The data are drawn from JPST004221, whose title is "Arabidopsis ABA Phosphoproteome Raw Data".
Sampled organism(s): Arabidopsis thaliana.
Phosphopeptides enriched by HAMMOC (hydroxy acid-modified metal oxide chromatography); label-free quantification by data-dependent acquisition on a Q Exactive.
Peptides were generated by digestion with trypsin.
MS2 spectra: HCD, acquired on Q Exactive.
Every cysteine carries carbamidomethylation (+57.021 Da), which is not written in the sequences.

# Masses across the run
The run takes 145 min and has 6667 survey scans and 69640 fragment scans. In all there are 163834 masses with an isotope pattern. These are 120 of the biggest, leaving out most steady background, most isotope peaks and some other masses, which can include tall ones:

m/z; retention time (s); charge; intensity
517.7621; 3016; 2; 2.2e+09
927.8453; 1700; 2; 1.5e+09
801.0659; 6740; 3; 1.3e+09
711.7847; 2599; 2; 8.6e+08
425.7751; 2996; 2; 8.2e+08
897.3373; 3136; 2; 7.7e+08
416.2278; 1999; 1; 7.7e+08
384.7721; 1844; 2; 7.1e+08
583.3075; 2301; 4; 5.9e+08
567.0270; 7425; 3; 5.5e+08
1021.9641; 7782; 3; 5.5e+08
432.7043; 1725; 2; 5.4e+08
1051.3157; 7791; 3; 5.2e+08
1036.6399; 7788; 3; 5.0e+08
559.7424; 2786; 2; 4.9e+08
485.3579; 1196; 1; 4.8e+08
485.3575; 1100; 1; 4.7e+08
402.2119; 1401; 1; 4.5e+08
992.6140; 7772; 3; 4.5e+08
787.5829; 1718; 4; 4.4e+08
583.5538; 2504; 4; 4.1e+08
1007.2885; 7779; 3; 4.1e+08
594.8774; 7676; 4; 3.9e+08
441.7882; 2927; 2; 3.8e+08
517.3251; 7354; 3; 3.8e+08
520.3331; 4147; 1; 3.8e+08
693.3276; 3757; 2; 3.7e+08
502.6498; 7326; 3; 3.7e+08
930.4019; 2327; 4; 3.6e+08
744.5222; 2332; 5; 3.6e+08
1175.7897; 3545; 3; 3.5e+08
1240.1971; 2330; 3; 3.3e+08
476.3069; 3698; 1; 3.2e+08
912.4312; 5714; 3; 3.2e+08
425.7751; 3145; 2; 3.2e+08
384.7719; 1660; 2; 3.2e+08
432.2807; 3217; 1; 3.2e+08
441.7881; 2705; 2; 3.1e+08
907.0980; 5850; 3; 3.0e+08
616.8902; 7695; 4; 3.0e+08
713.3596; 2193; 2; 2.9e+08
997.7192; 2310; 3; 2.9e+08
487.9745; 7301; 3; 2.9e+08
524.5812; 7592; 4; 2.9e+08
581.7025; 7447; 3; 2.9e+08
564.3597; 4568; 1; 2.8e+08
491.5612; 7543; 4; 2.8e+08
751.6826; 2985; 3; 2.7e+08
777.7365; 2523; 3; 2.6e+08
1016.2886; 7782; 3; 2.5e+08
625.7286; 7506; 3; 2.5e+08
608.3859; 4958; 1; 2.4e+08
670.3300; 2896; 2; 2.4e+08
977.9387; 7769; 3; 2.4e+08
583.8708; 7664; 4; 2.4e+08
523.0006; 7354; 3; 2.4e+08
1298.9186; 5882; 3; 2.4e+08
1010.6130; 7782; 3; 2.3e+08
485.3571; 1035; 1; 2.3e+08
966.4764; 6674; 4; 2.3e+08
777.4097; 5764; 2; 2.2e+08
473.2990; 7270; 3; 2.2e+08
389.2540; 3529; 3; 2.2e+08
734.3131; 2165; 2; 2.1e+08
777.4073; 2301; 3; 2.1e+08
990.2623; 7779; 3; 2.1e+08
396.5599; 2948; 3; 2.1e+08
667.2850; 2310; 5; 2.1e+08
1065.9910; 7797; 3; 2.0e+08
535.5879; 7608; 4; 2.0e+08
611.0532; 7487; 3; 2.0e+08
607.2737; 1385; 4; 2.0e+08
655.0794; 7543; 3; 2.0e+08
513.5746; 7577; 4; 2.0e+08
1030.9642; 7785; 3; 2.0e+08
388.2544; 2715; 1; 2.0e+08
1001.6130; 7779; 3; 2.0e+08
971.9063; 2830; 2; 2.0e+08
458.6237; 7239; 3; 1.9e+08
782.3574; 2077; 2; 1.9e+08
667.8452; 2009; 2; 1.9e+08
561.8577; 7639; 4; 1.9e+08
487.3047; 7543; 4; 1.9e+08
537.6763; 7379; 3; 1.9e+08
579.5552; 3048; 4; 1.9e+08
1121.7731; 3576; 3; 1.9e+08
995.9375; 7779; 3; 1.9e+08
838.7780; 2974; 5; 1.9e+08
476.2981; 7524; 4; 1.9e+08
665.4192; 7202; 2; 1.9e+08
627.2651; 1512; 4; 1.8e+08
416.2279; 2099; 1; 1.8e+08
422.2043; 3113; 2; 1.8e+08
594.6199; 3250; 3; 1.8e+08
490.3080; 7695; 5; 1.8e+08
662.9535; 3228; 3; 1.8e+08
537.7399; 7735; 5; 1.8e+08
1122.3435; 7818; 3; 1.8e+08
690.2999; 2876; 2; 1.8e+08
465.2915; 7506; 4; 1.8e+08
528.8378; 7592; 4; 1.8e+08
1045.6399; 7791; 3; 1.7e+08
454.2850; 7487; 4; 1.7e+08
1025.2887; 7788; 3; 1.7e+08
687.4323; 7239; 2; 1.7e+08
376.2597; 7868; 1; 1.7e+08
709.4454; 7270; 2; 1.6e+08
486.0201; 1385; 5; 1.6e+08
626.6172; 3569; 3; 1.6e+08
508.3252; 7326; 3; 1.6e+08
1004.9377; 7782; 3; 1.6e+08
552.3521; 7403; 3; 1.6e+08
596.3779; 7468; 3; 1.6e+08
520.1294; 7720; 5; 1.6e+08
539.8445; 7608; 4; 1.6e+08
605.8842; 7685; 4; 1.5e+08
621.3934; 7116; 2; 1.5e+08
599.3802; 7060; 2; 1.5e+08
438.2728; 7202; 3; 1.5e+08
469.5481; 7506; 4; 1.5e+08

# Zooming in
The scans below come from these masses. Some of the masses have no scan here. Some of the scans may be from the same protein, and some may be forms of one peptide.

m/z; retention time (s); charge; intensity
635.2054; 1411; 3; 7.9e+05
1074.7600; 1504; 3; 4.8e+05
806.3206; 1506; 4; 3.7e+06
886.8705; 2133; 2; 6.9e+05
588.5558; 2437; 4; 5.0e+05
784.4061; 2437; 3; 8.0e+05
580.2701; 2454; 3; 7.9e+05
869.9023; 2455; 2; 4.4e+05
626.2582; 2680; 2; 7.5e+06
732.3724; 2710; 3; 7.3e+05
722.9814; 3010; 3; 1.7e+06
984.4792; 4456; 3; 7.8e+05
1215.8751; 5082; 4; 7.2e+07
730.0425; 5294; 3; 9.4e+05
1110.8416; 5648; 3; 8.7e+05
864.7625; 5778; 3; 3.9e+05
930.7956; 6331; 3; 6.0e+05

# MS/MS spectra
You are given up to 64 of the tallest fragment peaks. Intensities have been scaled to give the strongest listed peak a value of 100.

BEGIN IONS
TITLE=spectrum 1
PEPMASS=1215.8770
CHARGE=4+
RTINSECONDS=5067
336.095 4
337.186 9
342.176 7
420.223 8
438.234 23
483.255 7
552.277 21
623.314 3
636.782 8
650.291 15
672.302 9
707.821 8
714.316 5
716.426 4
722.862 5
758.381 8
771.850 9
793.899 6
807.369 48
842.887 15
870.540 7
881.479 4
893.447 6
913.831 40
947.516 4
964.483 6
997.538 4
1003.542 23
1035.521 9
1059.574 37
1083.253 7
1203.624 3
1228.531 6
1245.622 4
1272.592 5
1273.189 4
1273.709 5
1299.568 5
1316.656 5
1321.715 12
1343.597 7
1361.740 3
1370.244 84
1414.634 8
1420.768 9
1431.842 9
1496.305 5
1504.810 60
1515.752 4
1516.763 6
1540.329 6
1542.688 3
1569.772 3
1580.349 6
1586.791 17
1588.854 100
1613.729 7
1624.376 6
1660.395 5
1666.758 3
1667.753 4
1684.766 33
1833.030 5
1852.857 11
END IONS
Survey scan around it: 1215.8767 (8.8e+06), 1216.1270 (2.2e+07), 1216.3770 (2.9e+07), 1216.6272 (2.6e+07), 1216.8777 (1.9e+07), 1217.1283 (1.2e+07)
Candidate peptides: unassigned

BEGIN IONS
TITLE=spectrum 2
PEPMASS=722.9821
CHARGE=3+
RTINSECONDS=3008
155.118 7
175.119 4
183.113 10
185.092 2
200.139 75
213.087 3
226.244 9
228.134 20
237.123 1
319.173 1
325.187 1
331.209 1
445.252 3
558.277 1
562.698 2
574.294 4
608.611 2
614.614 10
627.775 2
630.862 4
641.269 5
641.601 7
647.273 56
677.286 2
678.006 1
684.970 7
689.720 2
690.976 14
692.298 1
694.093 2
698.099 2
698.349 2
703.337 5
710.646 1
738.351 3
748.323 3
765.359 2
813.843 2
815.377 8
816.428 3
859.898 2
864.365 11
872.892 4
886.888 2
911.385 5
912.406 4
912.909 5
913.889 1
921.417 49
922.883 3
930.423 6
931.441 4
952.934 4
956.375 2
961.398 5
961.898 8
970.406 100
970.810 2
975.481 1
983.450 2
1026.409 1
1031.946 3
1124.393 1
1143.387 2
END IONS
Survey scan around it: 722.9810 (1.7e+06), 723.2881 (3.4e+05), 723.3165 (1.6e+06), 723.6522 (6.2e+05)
Candidate peptides:
  NLPDTNEERS(ph)DIEENGVR	firm
Identified fragments: 175.119: y1; 331.209: y3; 445.252: y4; 574.294: y5; 703.337: y6; 816.428: y7; 931.441: y8; 627.775: y10²⁺; 692.298: y11²⁺; 813.843: y13²⁺; 864.365: y14²⁺; 970.406: y16²⁺; 647.273: y16³⁺; 684.970: y17³⁺; 228.134: b2; 325.187: b3; 815.377: y14-H3PO4²⁺; 872.892: y15-H3PO4²⁺; 921.417: y16-H3PO4²⁺; 961.398: y16-H2O²⁺; 961.898: y16-NH3²⁺; 200.139: a2; 185.092: int. PD-CO; 213.087: int. PD

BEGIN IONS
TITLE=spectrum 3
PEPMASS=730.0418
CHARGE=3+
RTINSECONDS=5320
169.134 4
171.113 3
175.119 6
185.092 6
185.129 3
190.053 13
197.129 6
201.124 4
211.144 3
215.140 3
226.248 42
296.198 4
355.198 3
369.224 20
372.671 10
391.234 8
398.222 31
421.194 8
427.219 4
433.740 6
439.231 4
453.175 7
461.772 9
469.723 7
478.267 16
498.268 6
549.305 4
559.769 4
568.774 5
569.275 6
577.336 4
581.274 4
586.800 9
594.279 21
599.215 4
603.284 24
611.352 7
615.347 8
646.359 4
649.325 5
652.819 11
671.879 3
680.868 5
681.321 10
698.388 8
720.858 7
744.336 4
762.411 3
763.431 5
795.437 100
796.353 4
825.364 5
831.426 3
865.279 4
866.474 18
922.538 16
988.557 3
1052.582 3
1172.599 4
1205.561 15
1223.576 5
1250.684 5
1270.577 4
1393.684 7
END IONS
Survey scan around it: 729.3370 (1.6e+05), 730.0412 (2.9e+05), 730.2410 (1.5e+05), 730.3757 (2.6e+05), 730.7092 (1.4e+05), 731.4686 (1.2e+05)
Candidate peptides:
  LAST(ph)PPPPPPTSVAPSLEPPR	fair
  LAS(ph)TPPPPPPTSVAPSLEPPR	speculative
Identified fragments, assuming the first: 175.119: y1; 369.224: y3; 498.268: y4; 611.352: y5; 698.388: y6; 795.437: y7; 398.222: y7²⁺; 866.474: y8; 433.740: y8²⁺; 1052.582: y10; 1250.684: y12; 185.129: b2; 453.175: b4; 744.336: b7; 1223.576: b12; 1393.684: b14; 762.411: y15-H2O²⁺; 355.198: b4-H3PO4; 549.305: b6-H3PO4; 646.359: b7-H3PO4; 1205.561: b12-H2O; 171.113: int. VA; 185.092: int. PS; 201.124: int. SL; 427.219: int. PSLE

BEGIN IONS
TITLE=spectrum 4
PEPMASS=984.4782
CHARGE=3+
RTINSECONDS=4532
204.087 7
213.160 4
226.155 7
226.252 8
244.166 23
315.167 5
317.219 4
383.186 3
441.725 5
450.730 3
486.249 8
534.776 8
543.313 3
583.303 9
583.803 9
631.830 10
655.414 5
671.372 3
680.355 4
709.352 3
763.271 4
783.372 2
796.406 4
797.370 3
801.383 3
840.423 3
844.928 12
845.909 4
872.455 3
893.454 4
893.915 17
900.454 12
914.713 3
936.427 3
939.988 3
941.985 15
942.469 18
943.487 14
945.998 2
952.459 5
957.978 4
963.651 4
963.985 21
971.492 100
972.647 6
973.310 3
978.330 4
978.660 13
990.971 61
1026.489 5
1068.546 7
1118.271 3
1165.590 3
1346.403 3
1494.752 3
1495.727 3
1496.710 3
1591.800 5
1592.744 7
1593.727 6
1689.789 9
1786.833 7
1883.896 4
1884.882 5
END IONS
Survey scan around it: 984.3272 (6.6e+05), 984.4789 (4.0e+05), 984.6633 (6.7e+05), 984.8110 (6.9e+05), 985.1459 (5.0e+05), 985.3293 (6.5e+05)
Candidate peptides:
  RVDAGGASSVAPPPPPPTNVES(ph)GGEEVAVK	good
  RVDAGGASSVAPPPPPPT(ph)NVESGGEEVAVK	speculative
Identified fragments, assuming the first: 317.219: y3; 1689.789: y16; 1786.833: y17; 893.915: y17²⁺; 1883.896: y18; 990.971: y19²⁺; 1026.489: y20²⁺; 801.383: b9; 900.454: b10; 450.730: b10²⁺; 971.492: b11; 486.249: b11²⁺; 1068.546: b12; 534.776: b12²⁺; 1165.590: b13; 583.303: b13²⁺; 631.830: b14²⁺; 680.355: b15²⁺; 1494.752: y15-H3PO4; 1591.800: y16-H3PO4; 796.406: y16-H3PO4²⁺; 844.928: y17-H3PO4²⁺; 893.454: y18-H3PO4²⁺; 941.985: y19-H3PO4²⁺; 783.372: b9-H2O; 441.725: b10-H2O²⁺; 872.455: a10; 315.167: int. TNV; 583.803: b13²⁺ 13C

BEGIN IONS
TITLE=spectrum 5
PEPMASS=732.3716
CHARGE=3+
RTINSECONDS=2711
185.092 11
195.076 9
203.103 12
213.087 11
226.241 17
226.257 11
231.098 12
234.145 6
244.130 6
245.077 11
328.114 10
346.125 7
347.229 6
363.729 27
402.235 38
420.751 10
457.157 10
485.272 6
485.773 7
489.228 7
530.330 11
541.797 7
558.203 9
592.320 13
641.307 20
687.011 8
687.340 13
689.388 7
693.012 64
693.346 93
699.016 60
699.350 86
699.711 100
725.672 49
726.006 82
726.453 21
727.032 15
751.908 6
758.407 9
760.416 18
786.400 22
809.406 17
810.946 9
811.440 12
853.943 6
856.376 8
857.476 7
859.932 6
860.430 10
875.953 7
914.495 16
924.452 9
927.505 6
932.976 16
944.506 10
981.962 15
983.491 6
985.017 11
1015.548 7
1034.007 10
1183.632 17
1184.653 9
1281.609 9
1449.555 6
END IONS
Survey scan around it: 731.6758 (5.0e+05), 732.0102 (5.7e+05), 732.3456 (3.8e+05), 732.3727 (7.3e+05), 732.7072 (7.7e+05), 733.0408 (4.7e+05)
Candidate peptides:
  KDGTSPTVKPAASVS(ph)GGVETVK	firm
Identified fragments: 347.229: y3; 689.388: y7; 856.376: y8; 1281.609: y13; 641.307: y13²⁺; 853.943: y17²⁺; 1034.007: y21²⁺; 244.130: b2; 489.228: b5; 786.400: b8; 914.495: b9; 541.797: b11²⁺; 860.430: b18²⁺; 758.407: y8-H3PO4; 857.476: y9-H3PO4; 944.506: y10-H3PO4; 1015.548: y11-H3PO4; 1183.632: y13-H3PO4; 592.320: y13-H3PO4²⁺; 927.505: y20-H3PO4²⁺; 985.017: y21-H3PO4²⁺; 811.440: b18-H3PO4²⁺; 875.953: b19-H3PO4²⁺; 699.711: precursor-H3PO4³⁺

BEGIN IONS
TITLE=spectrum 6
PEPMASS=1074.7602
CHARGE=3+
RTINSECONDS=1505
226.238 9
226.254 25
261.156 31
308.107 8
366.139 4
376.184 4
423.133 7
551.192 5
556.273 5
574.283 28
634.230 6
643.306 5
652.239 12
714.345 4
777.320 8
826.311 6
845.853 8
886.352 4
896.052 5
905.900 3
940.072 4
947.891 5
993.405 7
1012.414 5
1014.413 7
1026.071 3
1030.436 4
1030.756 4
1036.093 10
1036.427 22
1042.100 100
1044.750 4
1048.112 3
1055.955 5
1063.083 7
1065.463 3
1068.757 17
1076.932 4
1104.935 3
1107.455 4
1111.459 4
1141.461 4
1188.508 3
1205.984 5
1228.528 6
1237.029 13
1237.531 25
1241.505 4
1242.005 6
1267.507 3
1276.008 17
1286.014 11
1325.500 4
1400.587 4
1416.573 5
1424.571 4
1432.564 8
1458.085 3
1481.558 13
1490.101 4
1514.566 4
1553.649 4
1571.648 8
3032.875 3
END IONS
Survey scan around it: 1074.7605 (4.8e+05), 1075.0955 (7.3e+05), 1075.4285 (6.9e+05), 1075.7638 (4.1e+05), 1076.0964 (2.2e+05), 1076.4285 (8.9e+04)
Candidate peptides:
  FCDQTPHQGEENKHGEEEEEAS(ph)PTDNK	firm
Identified fragments: 261.156: y2; 376.184: y3; 574.283: y5; 1514.566: y13; 826.311: y14²⁺; 1104.935: y19²⁺; 1286.014: y22²⁺; 1458.085: y25²⁺; 308.107: b2; 423.133: b3; 551.192: b4; 652.239: b5; 886.352: b7; 1014.413: b8; 1571.648: b13; 947.891: b16²⁺; 1012.414: b17²⁺; 1076.932: b18²⁺; 1141.461: b19²⁺; 1205.984: b20²⁺; 1241.505: b21²⁺; 1481.558: b25²⁺; 556.273: y5-H2O; 643.306: y6-H3PO4; 714.345: y7-H3PO4; 1416.573: y13-H3PO4; 1055.955: y19-H3PO4²⁺; 1188.508: y21-H3PO4²⁺; 1237.029: y22-H3PO4²⁺; 634.230: b5-H2O; 1553.649: b13-H2O; 777.320: b13-H2O²⁺; 845.853: b14-H2O²⁺; 1276.008: b22-H3PO4²⁺; 1432.564: b25-H3PO4²⁺; 1042.100: precursor-H3PO4³⁺; 1068.757: precursor-H2O³⁺; 1237.531: y22-H3PO4²⁺ 13C; 1242.005: b21²⁺ 13C

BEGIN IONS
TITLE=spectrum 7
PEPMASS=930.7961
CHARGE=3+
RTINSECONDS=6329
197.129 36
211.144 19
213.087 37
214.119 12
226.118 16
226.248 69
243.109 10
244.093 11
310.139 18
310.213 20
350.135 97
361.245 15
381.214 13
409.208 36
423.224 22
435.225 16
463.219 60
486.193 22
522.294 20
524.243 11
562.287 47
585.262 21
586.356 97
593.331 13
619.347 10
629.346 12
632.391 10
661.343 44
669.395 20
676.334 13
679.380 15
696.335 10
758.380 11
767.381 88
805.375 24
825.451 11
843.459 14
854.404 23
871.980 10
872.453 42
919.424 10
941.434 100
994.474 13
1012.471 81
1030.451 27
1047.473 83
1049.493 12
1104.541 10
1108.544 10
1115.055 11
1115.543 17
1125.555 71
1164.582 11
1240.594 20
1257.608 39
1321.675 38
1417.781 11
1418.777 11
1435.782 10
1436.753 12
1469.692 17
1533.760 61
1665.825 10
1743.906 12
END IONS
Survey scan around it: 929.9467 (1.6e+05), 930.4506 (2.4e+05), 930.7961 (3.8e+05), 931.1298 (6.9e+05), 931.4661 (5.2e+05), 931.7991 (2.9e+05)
Candidate peptides:
  SDFIVNENQPLPDPVLASST(ph)PQTIK	tentative
  SDFIVNENQPLPDPVLASS(ph)TPQTIK	tentative
Identified fragments, assuming the first: 361.245: y3; 586.356: y5; 854.404: y7; 941.434: y8; 1012.471: y9; 1125.555: y10; 1321.675: y12; 661.343: y12²⁺; 1533.760: y14; 1743.906: y16; 872.453: y16²⁺; 1115.055: y20²⁺; 1164.582: y21²⁺; 350.135: b3; 463.219: b4; 562.287: b5; 676.334: b6; 805.375: b7; 919.424: b8; 1047.473: b9; 1257.608: b11; 1469.692: b13; 1665.825: b15; 669.395: y6-H3PO4; 843.459: y8-H3PO4; 1435.782: y14-H3PO4; 758.380: y14-H2O²⁺; 1030.451: b9-NH3; 1240.594: b11-NH3; 435.225: a4; 197.129: int. PV; 211.144: int. PL; 213.087: int. PD; 214.119: int. VN; 226.118: int. QP; 243.109: int. NQ; 244.093: int. NE; 310.139: int. PDP; 310.213: int. PVL; 409.208: int. PDPV; 423.224: int. PLPD; 486.193: int. NENQ; 522.294: int. PDPVL; 593.331: int. PDPVLA; 619.347: int. PLPDPV

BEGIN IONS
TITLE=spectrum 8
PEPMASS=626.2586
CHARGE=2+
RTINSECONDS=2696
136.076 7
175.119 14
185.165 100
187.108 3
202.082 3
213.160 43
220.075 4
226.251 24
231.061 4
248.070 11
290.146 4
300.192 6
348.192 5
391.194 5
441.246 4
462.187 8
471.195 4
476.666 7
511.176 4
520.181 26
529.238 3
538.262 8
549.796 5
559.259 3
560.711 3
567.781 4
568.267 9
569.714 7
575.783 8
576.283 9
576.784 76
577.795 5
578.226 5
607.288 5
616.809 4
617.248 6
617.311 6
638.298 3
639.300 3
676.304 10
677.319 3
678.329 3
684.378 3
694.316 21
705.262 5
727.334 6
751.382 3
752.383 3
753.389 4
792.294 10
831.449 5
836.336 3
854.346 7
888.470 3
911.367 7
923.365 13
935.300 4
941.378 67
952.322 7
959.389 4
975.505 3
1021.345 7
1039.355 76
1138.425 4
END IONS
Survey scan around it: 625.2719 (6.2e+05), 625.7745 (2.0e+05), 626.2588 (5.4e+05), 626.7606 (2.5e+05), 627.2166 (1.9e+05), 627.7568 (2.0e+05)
Candidate peptides:
  LVSCSS(ph)FTDR	firm
Identified fragments: 175.119: y1; 290.146: y2; 391.194: y3; 538.262: y4; 705.262: y5; 792.294: y6; 952.322: y7; 476.666: y7²⁺; 1039.355: y8; 520.181: y8²⁺; 1138.425: y9; 569.714: y9²⁺; 213.160: b2; 300.192: b3; 607.288: y5-H3PO4; 694.316: y6-H3PO4; 854.346: y7-H3PO4; 935.300: y7-NH3; 941.378: y8-H3PO4; 1021.345: y8-H2O; 471.195: y8-H3PO4²⁺; 511.176: y8-H2O²⁺; 560.711: y9-H2O²⁺; 185.165: a2; 617.248: precursor-H2O²⁺; 187.108: int. VS; 220.075: int. SC-CO; 248.070: int. SC

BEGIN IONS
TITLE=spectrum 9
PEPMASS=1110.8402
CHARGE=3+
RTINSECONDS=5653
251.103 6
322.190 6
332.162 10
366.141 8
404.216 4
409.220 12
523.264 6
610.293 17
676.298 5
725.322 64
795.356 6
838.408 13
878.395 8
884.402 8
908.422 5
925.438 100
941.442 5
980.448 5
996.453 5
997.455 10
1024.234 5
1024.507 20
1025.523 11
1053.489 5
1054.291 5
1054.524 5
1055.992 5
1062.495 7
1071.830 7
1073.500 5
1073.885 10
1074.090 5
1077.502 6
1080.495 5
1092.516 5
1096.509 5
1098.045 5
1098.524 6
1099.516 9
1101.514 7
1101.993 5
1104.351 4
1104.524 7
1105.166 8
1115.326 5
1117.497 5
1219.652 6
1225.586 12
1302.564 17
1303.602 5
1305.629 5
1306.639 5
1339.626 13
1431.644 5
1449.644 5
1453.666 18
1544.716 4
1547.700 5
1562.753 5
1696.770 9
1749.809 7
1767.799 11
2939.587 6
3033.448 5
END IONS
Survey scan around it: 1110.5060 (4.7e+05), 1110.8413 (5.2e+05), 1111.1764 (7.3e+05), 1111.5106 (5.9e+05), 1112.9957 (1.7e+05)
Candidate peptides:
  YSVSSSTTTTTADFIADQNNNSVSIDSNSFR via the M+1 peak	firm
Identified fragments: 322.190: y2; 409.220: y3; 523.264: y4; 610.293: y5; 725.322: y6; 838.408: y7; 925.438: y8; 1024.507: y9; 1225.586: y11; 1339.626: y12; 1453.666: y13; 1696.770: y15; 1767.799: y16; 884.402: y16²⁺; 251.103: b2; 1302.564: b13; 1449.644: b14; 908.422: y8-NH3; 332.162: b3-H2O; 795.356: b8-H2O; 997.455: b10-H2O; 1431.644: b14-H2O; 1544.716: b15-H2O

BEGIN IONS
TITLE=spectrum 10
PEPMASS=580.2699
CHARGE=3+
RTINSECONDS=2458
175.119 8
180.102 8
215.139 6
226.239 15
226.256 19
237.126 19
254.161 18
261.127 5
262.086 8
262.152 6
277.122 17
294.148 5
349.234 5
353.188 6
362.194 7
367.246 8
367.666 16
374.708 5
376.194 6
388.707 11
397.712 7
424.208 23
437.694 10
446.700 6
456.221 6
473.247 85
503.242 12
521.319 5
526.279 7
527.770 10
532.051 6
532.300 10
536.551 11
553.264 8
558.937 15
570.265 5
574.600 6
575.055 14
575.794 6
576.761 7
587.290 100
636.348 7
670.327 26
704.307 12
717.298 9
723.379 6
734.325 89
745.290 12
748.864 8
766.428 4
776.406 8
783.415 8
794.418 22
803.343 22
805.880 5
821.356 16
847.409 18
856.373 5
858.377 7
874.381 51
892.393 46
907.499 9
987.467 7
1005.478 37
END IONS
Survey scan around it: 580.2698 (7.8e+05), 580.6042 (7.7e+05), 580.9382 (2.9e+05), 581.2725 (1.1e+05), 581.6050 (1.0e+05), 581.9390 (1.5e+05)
Candidate peptides:
  RPIT(ph)ADSALM(ox)NPNSR	firm
Identified fragments: 175.119: y1; 262.152: y2; 376.194: y3; 473.247: y4; 237.126: y4²⁺; 587.290: y5; 294.148: y5²⁺; 847.409: y7; 424.208: y7²⁺; 254.161: b2; 367.246: b3; 734.325: b6; 367.666: b6²⁺; 821.356: b7; 892.393: b8; 446.700: b8²⁺; 1005.478: b9; 503.242: b9²⁺; 576.761: b10²⁺; 456.221: y4-NH3; 570.265: y5-NH3; 670.327: y6-CH4SO; 783.415: y7-CH4SO; 349.234: b3-H2O; 521.319: b5-H3PO4; 636.348: b6-H3PO4; 717.298: b6-NH3; 723.379: b7-H3PO4; 803.343: b7-H2O; 362.194: b7-H3PO4²⁺; 794.418: b8-H3PO4; 874.381: b8-H2O; 397.712: b8-H3PO4²⁺; 437.694: b8-H2O²⁺; 907.499: b9-H3PO4; 987.467: b9-H2O; 527.770: b10-H3PO4²⁺; 558.937: precursor-CH4SO³⁺; 574.600: precursor-NH3³⁺; 261.127: int. LM(ox); 262.086: int. M(ox)N

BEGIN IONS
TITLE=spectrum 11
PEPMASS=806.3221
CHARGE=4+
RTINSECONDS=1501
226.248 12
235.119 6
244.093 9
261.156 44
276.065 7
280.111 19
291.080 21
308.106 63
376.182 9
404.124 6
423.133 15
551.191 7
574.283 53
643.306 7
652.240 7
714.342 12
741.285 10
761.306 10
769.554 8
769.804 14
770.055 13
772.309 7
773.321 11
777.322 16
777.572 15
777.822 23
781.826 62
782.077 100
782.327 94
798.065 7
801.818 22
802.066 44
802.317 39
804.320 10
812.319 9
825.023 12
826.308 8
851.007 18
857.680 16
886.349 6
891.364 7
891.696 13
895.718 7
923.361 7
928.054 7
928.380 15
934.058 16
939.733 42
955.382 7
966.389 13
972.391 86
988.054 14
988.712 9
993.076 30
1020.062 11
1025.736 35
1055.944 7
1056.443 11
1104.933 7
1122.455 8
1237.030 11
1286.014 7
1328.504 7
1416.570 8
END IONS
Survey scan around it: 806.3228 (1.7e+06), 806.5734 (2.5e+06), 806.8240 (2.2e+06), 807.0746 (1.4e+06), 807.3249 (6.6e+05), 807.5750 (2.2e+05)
Same neutral mass as scan 6, in a different charge state and at about the same time. Recurring here: that scan's b5, b7, y2, y3, y5, y14²⁺, y19²⁺ and y22²⁺.
Candidate peptides:
  FCDQTPHQGEENKHGEEEEEAS(ph)PTDNK	firm
Identified fragments: 261.156: y2; 376.182: y3; 574.283: y5; 741.285: y6; 812.319: y7; 826.308: y14²⁺; 1104.933: y19²⁺; 1286.014: y22²⁺; 857.680: y22³⁺; 891.364: y23³⁺; 934.058: y24³⁺; 972.391: y25³⁺; 1025.736: y26³⁺; 769.554: y26⁴⁺; 308.106: b2; 423.133: b3; 551.191: b4; 652.240: b5; 886.349: b7; 761.306: b19³⁺; 804.320: b20³⁺; 643.306: y6-H3PO4; 714.342: y7-H3PO4; 1416.570: y13-H3PO4; 1055.944: y19-H3PO4²⁺; 1237.030: y22-H3PO4²⁺; 777.322: b13-H2O²⁺; 777.822: b13-NH3²⁺; 280.111: a2; 781.826: precursor-H3PO4⁴⁺; 801.818: precursor-H2O⁴⁺; 802.066: precursor-NH3⁴⁺; 235.119: int. PH; 244.093: int. DQ; 276.065: int. CD; 404.124: int. CDQ; 769.804: y26⁴⁺ 13C; 770.055: y26⁴⁺ 13C2; 782.077: precursor-H3PO4⁴⁺ 13C; 782.327: precursor-H3PO4⁴⁺ 13C2; 802.317: precursor-NH3⁴⁺ 13C; 891.696: y23³⁺ 13C; 1056.443: y19-H3PO4²⁺ 13C

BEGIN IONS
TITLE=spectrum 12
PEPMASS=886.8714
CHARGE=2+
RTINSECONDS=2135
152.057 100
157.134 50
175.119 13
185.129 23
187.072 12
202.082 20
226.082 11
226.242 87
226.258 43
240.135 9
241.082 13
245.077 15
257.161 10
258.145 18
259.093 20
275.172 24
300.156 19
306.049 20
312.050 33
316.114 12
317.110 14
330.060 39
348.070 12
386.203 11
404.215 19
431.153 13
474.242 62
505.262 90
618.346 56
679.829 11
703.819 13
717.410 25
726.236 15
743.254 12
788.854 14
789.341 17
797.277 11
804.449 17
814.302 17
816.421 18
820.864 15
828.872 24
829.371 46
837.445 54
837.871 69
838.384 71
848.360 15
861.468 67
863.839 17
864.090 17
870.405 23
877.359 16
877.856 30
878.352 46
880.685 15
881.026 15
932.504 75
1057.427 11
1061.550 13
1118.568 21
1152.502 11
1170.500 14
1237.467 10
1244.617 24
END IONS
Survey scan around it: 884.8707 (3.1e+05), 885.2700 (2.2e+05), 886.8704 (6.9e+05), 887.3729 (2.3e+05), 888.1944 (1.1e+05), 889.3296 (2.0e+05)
Candidate peptides:
  SNDNGS(ph)GEAGSVITEQK	firm
Identified fragments: 275.172: y2; 404.215: y3; 505.262: y4; 618.346: y5; 717.410: y6; 804.449: y7; 861.468: y8; 932.504: y9; 1061.550: y10; 1118.568: y11; 202.082: b2; 317.110: b3; 431.153: b4; 257.161: y2-H2O; 258.145: y2-NH3; 386.203: y3-H2O; 1244.617: y13-H3PO4; 679.829: y14-H3PO4²⁺; 743.254: b8-H3PO4; 814.302: b9-H3PO4; 1057.427: b12-H3PO4; 1170.500: b13-H3PO4; 878.352: precursor-NH3²⁺; 187.072: int. GE

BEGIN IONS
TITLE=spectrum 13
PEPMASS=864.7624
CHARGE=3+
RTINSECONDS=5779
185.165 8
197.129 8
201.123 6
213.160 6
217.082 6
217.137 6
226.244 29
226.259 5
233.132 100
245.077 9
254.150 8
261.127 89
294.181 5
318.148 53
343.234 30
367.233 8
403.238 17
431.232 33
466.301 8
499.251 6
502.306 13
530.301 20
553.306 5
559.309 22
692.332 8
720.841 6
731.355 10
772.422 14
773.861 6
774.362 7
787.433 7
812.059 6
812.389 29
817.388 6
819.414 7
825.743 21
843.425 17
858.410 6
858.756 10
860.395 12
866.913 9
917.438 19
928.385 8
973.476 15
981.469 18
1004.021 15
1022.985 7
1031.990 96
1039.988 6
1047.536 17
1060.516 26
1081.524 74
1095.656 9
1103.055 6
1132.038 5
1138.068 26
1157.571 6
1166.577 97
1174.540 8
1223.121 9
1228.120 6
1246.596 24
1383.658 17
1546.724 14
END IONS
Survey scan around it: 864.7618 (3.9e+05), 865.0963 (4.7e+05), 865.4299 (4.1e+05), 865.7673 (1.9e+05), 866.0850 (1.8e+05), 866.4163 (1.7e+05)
Candidate peptides:
  M(ox)LGLVTQTSVYHWSIEGDSEPVK	firm
Identified fragments: 343.234: y3; 559.309: y5; 731.355: y7; 860.395: y8; 973.476: y9; 1060.516: y10; 1246.596: y11; 1383.658: y12; 692.332: y12²⁺; 1546.724: y13; 773.861: y13²⁺; 866.913: y15²⁺; 917.438: y16²⁺; 981.469: y17²⁺; 1031.990: y18²⁺; 1081.524: y19²⁺; 1138.068: y20²⁺; 1166.577: y21²⁺; 1223.121: y22²⁺; 261.127: b2; 318.148: b3; 431.232: b4; 530.301: b5; 1022.985: y18-H2O²⁺; 1157.571: y21-H2O²⁺; 197.129: b2-CH4SO; 254.150: b3-CH4SO; 367.233: b4-CH4SO; 466.301: b5-CH4SO; 843.425: b8-NH3; 233.132: a2; 403.238: a4; 502.306: a5; 858.756: precursor-H2O³⁺; 185.165: int. LV-CO; 201.123: int. VT; 213.160: int. LV; 217.082: int. SE; 774.362: y13²⁺ 13C

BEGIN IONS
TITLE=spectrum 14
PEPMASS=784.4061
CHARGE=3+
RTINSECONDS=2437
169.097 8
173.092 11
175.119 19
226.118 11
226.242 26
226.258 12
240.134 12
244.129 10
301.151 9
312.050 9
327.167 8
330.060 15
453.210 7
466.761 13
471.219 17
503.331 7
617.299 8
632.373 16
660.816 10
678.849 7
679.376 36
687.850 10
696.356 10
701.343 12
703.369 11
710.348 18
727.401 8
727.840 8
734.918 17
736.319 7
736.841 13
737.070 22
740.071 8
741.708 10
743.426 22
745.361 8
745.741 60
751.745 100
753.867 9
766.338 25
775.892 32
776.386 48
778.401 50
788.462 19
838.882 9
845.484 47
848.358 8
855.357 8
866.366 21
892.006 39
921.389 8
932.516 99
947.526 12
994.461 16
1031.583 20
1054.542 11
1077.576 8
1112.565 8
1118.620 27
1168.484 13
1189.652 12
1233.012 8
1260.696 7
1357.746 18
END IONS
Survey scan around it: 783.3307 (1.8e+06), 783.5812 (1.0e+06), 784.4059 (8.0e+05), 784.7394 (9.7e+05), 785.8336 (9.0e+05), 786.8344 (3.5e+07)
Relative to scan 5, the neutral mass is about 156.10 Da heavier. The peaks in common include scan 5's b2. Shifted by that mass: that scan's y3 to 503.331 (y4 here), y7 to 845.484 (y8 here).
Candidate peptides:
  KDGTS(ph)PTVKPAASVSGGVETVKR	good
  KDGT(ph)SPTVKPAASVSGGVETVKR	speculative
Identified fragments, assuming the first: 175.119: y1; 503.331: y4; 632.373: y5; 788.462: y7; 845.484: y8; 932.516: y9; 466.761: y9²⁺; 1031.583: y10; 1118.620: y11; 1189.652: y12; 1260.696: y13; 1357.746: y14; 679.376: y14²⁺; 743.426: y15²⁺; 892.006: y18²⁺; 1054.542: y21²⁺; 741.708: y22³⁺; 244.129: b2; 301.151: b3; 866.366: b8; 994.461: b9; 617.299: b12²⁺; 660.816: b13²⁺; 710.348: b14²⁺; 753.867: b15²⁺; 226.118: b2-H2O; 471.219: b5-H3PO4; 848.358: b8-H2O; 701.343: b14-H2O²⁺; 751.745: precursor-H3PO4³⁺; 778.401: precursor-H2O³⁺; 169.097: int. PA; 240.134: int. PAA; 327.167: int. PAAS

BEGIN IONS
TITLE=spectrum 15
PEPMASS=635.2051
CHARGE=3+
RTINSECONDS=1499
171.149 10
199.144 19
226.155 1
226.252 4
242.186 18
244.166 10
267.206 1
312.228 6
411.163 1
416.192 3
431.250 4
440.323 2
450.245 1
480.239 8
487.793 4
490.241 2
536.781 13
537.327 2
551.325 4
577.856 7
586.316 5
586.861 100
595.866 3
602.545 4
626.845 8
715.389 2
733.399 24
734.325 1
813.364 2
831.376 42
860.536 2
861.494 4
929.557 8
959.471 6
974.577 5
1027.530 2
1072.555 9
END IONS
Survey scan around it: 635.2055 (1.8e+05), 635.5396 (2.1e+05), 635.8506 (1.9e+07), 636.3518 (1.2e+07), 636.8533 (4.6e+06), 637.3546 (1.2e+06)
Candidate peptides: not identified

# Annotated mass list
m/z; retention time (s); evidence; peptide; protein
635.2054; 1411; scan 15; unassigned; -
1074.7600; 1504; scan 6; FCDQTPHQGEENKHGEEEEEAS(ph)PTDNK; hypothetical protein (A0A7G2EJ79)
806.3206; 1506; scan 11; FCDQTPHQGEENKHGEEEEEAS(ph)PTDNK; hypothetical protein (A0A7G2EJ79)
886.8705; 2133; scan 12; SNDNGS(ph)GEAGSVITEQK; hypothetical protein (A0A7G2F242)
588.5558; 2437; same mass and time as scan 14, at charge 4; KDGTS(ph)PTVKPAASVSGGVETVKR (site uncertain); T1N15.25 (Q9LP61)
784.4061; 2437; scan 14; KDGTS(ph)PTVKPAASVSGGVETVKR (site uncertain); T1N15.25 (Q9LP61)
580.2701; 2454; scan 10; RPIT(ph)ADSALM(ox)NPNSR; CHC1
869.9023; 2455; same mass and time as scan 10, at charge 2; RPIT(ph)ADSALM(ox)NPNSR; CHC1
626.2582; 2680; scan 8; LVSCSS(ph)FTDR; hypothetical protein (A0A7G2EJ79)
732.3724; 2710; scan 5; KDGTSPTVKPAASVS(ph)GGVETVK; T1N15.25 (Q9LP61)
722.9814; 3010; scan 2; NLPDTNEERS(ph)DIEENGVR; hypothetical protein (A0A7G2F242)
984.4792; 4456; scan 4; RVDAGGASSVAPPPPPPTNVES(ph)GGEEVAVK (site uncertain); T1N15.25 (Q9LP61)
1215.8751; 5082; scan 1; unassigned; -
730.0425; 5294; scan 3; LAST(ph)PPPPPPTSVAPSLEPPR (site uncertain); T1N15.25 (Q9LP61)
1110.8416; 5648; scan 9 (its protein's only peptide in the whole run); YSVSSSTTTTTADFIADQNNNSVSIDSNSFR via the M+1 peak; At1g17220 (rests on one peptide)
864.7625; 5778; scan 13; M(ox)LGLVTQTSVYHWSIEGDSEPVK; CHC1
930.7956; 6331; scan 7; SDFIVNENQPLPDPVLASST(ph)PQTIK (site uncertain); T1N15.25 (Q9LP61)

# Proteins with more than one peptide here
- Scans 2 and 12: 2 peptides of hypothetical protein (AT9943_LOCUS16103, A0A7G2F242). These scans cover residues 212-228 and 1012-1029 of its 1261 residues.
- Scans 3, 4, 5, 7 and 14: 5 peptides of T1N15.25 (Q9LP61). These scans cover residues 256-301, 364-386 and 428-457 of its 594 residues.
- Scans 6, 8 and 11: 2 peptides of hypothetical protein (AT9943_LOCUS9846, A0A7G2EJ79). These scans cover residues 102-128 and 199-208 of its 1339 residues.
- Scans 10 and 13: 2 peptides of Clathrin heavy chain 1 (CHC1, Q0WNJ6). These scans cover residues 64-78 and 124-146 of its 1705 residues.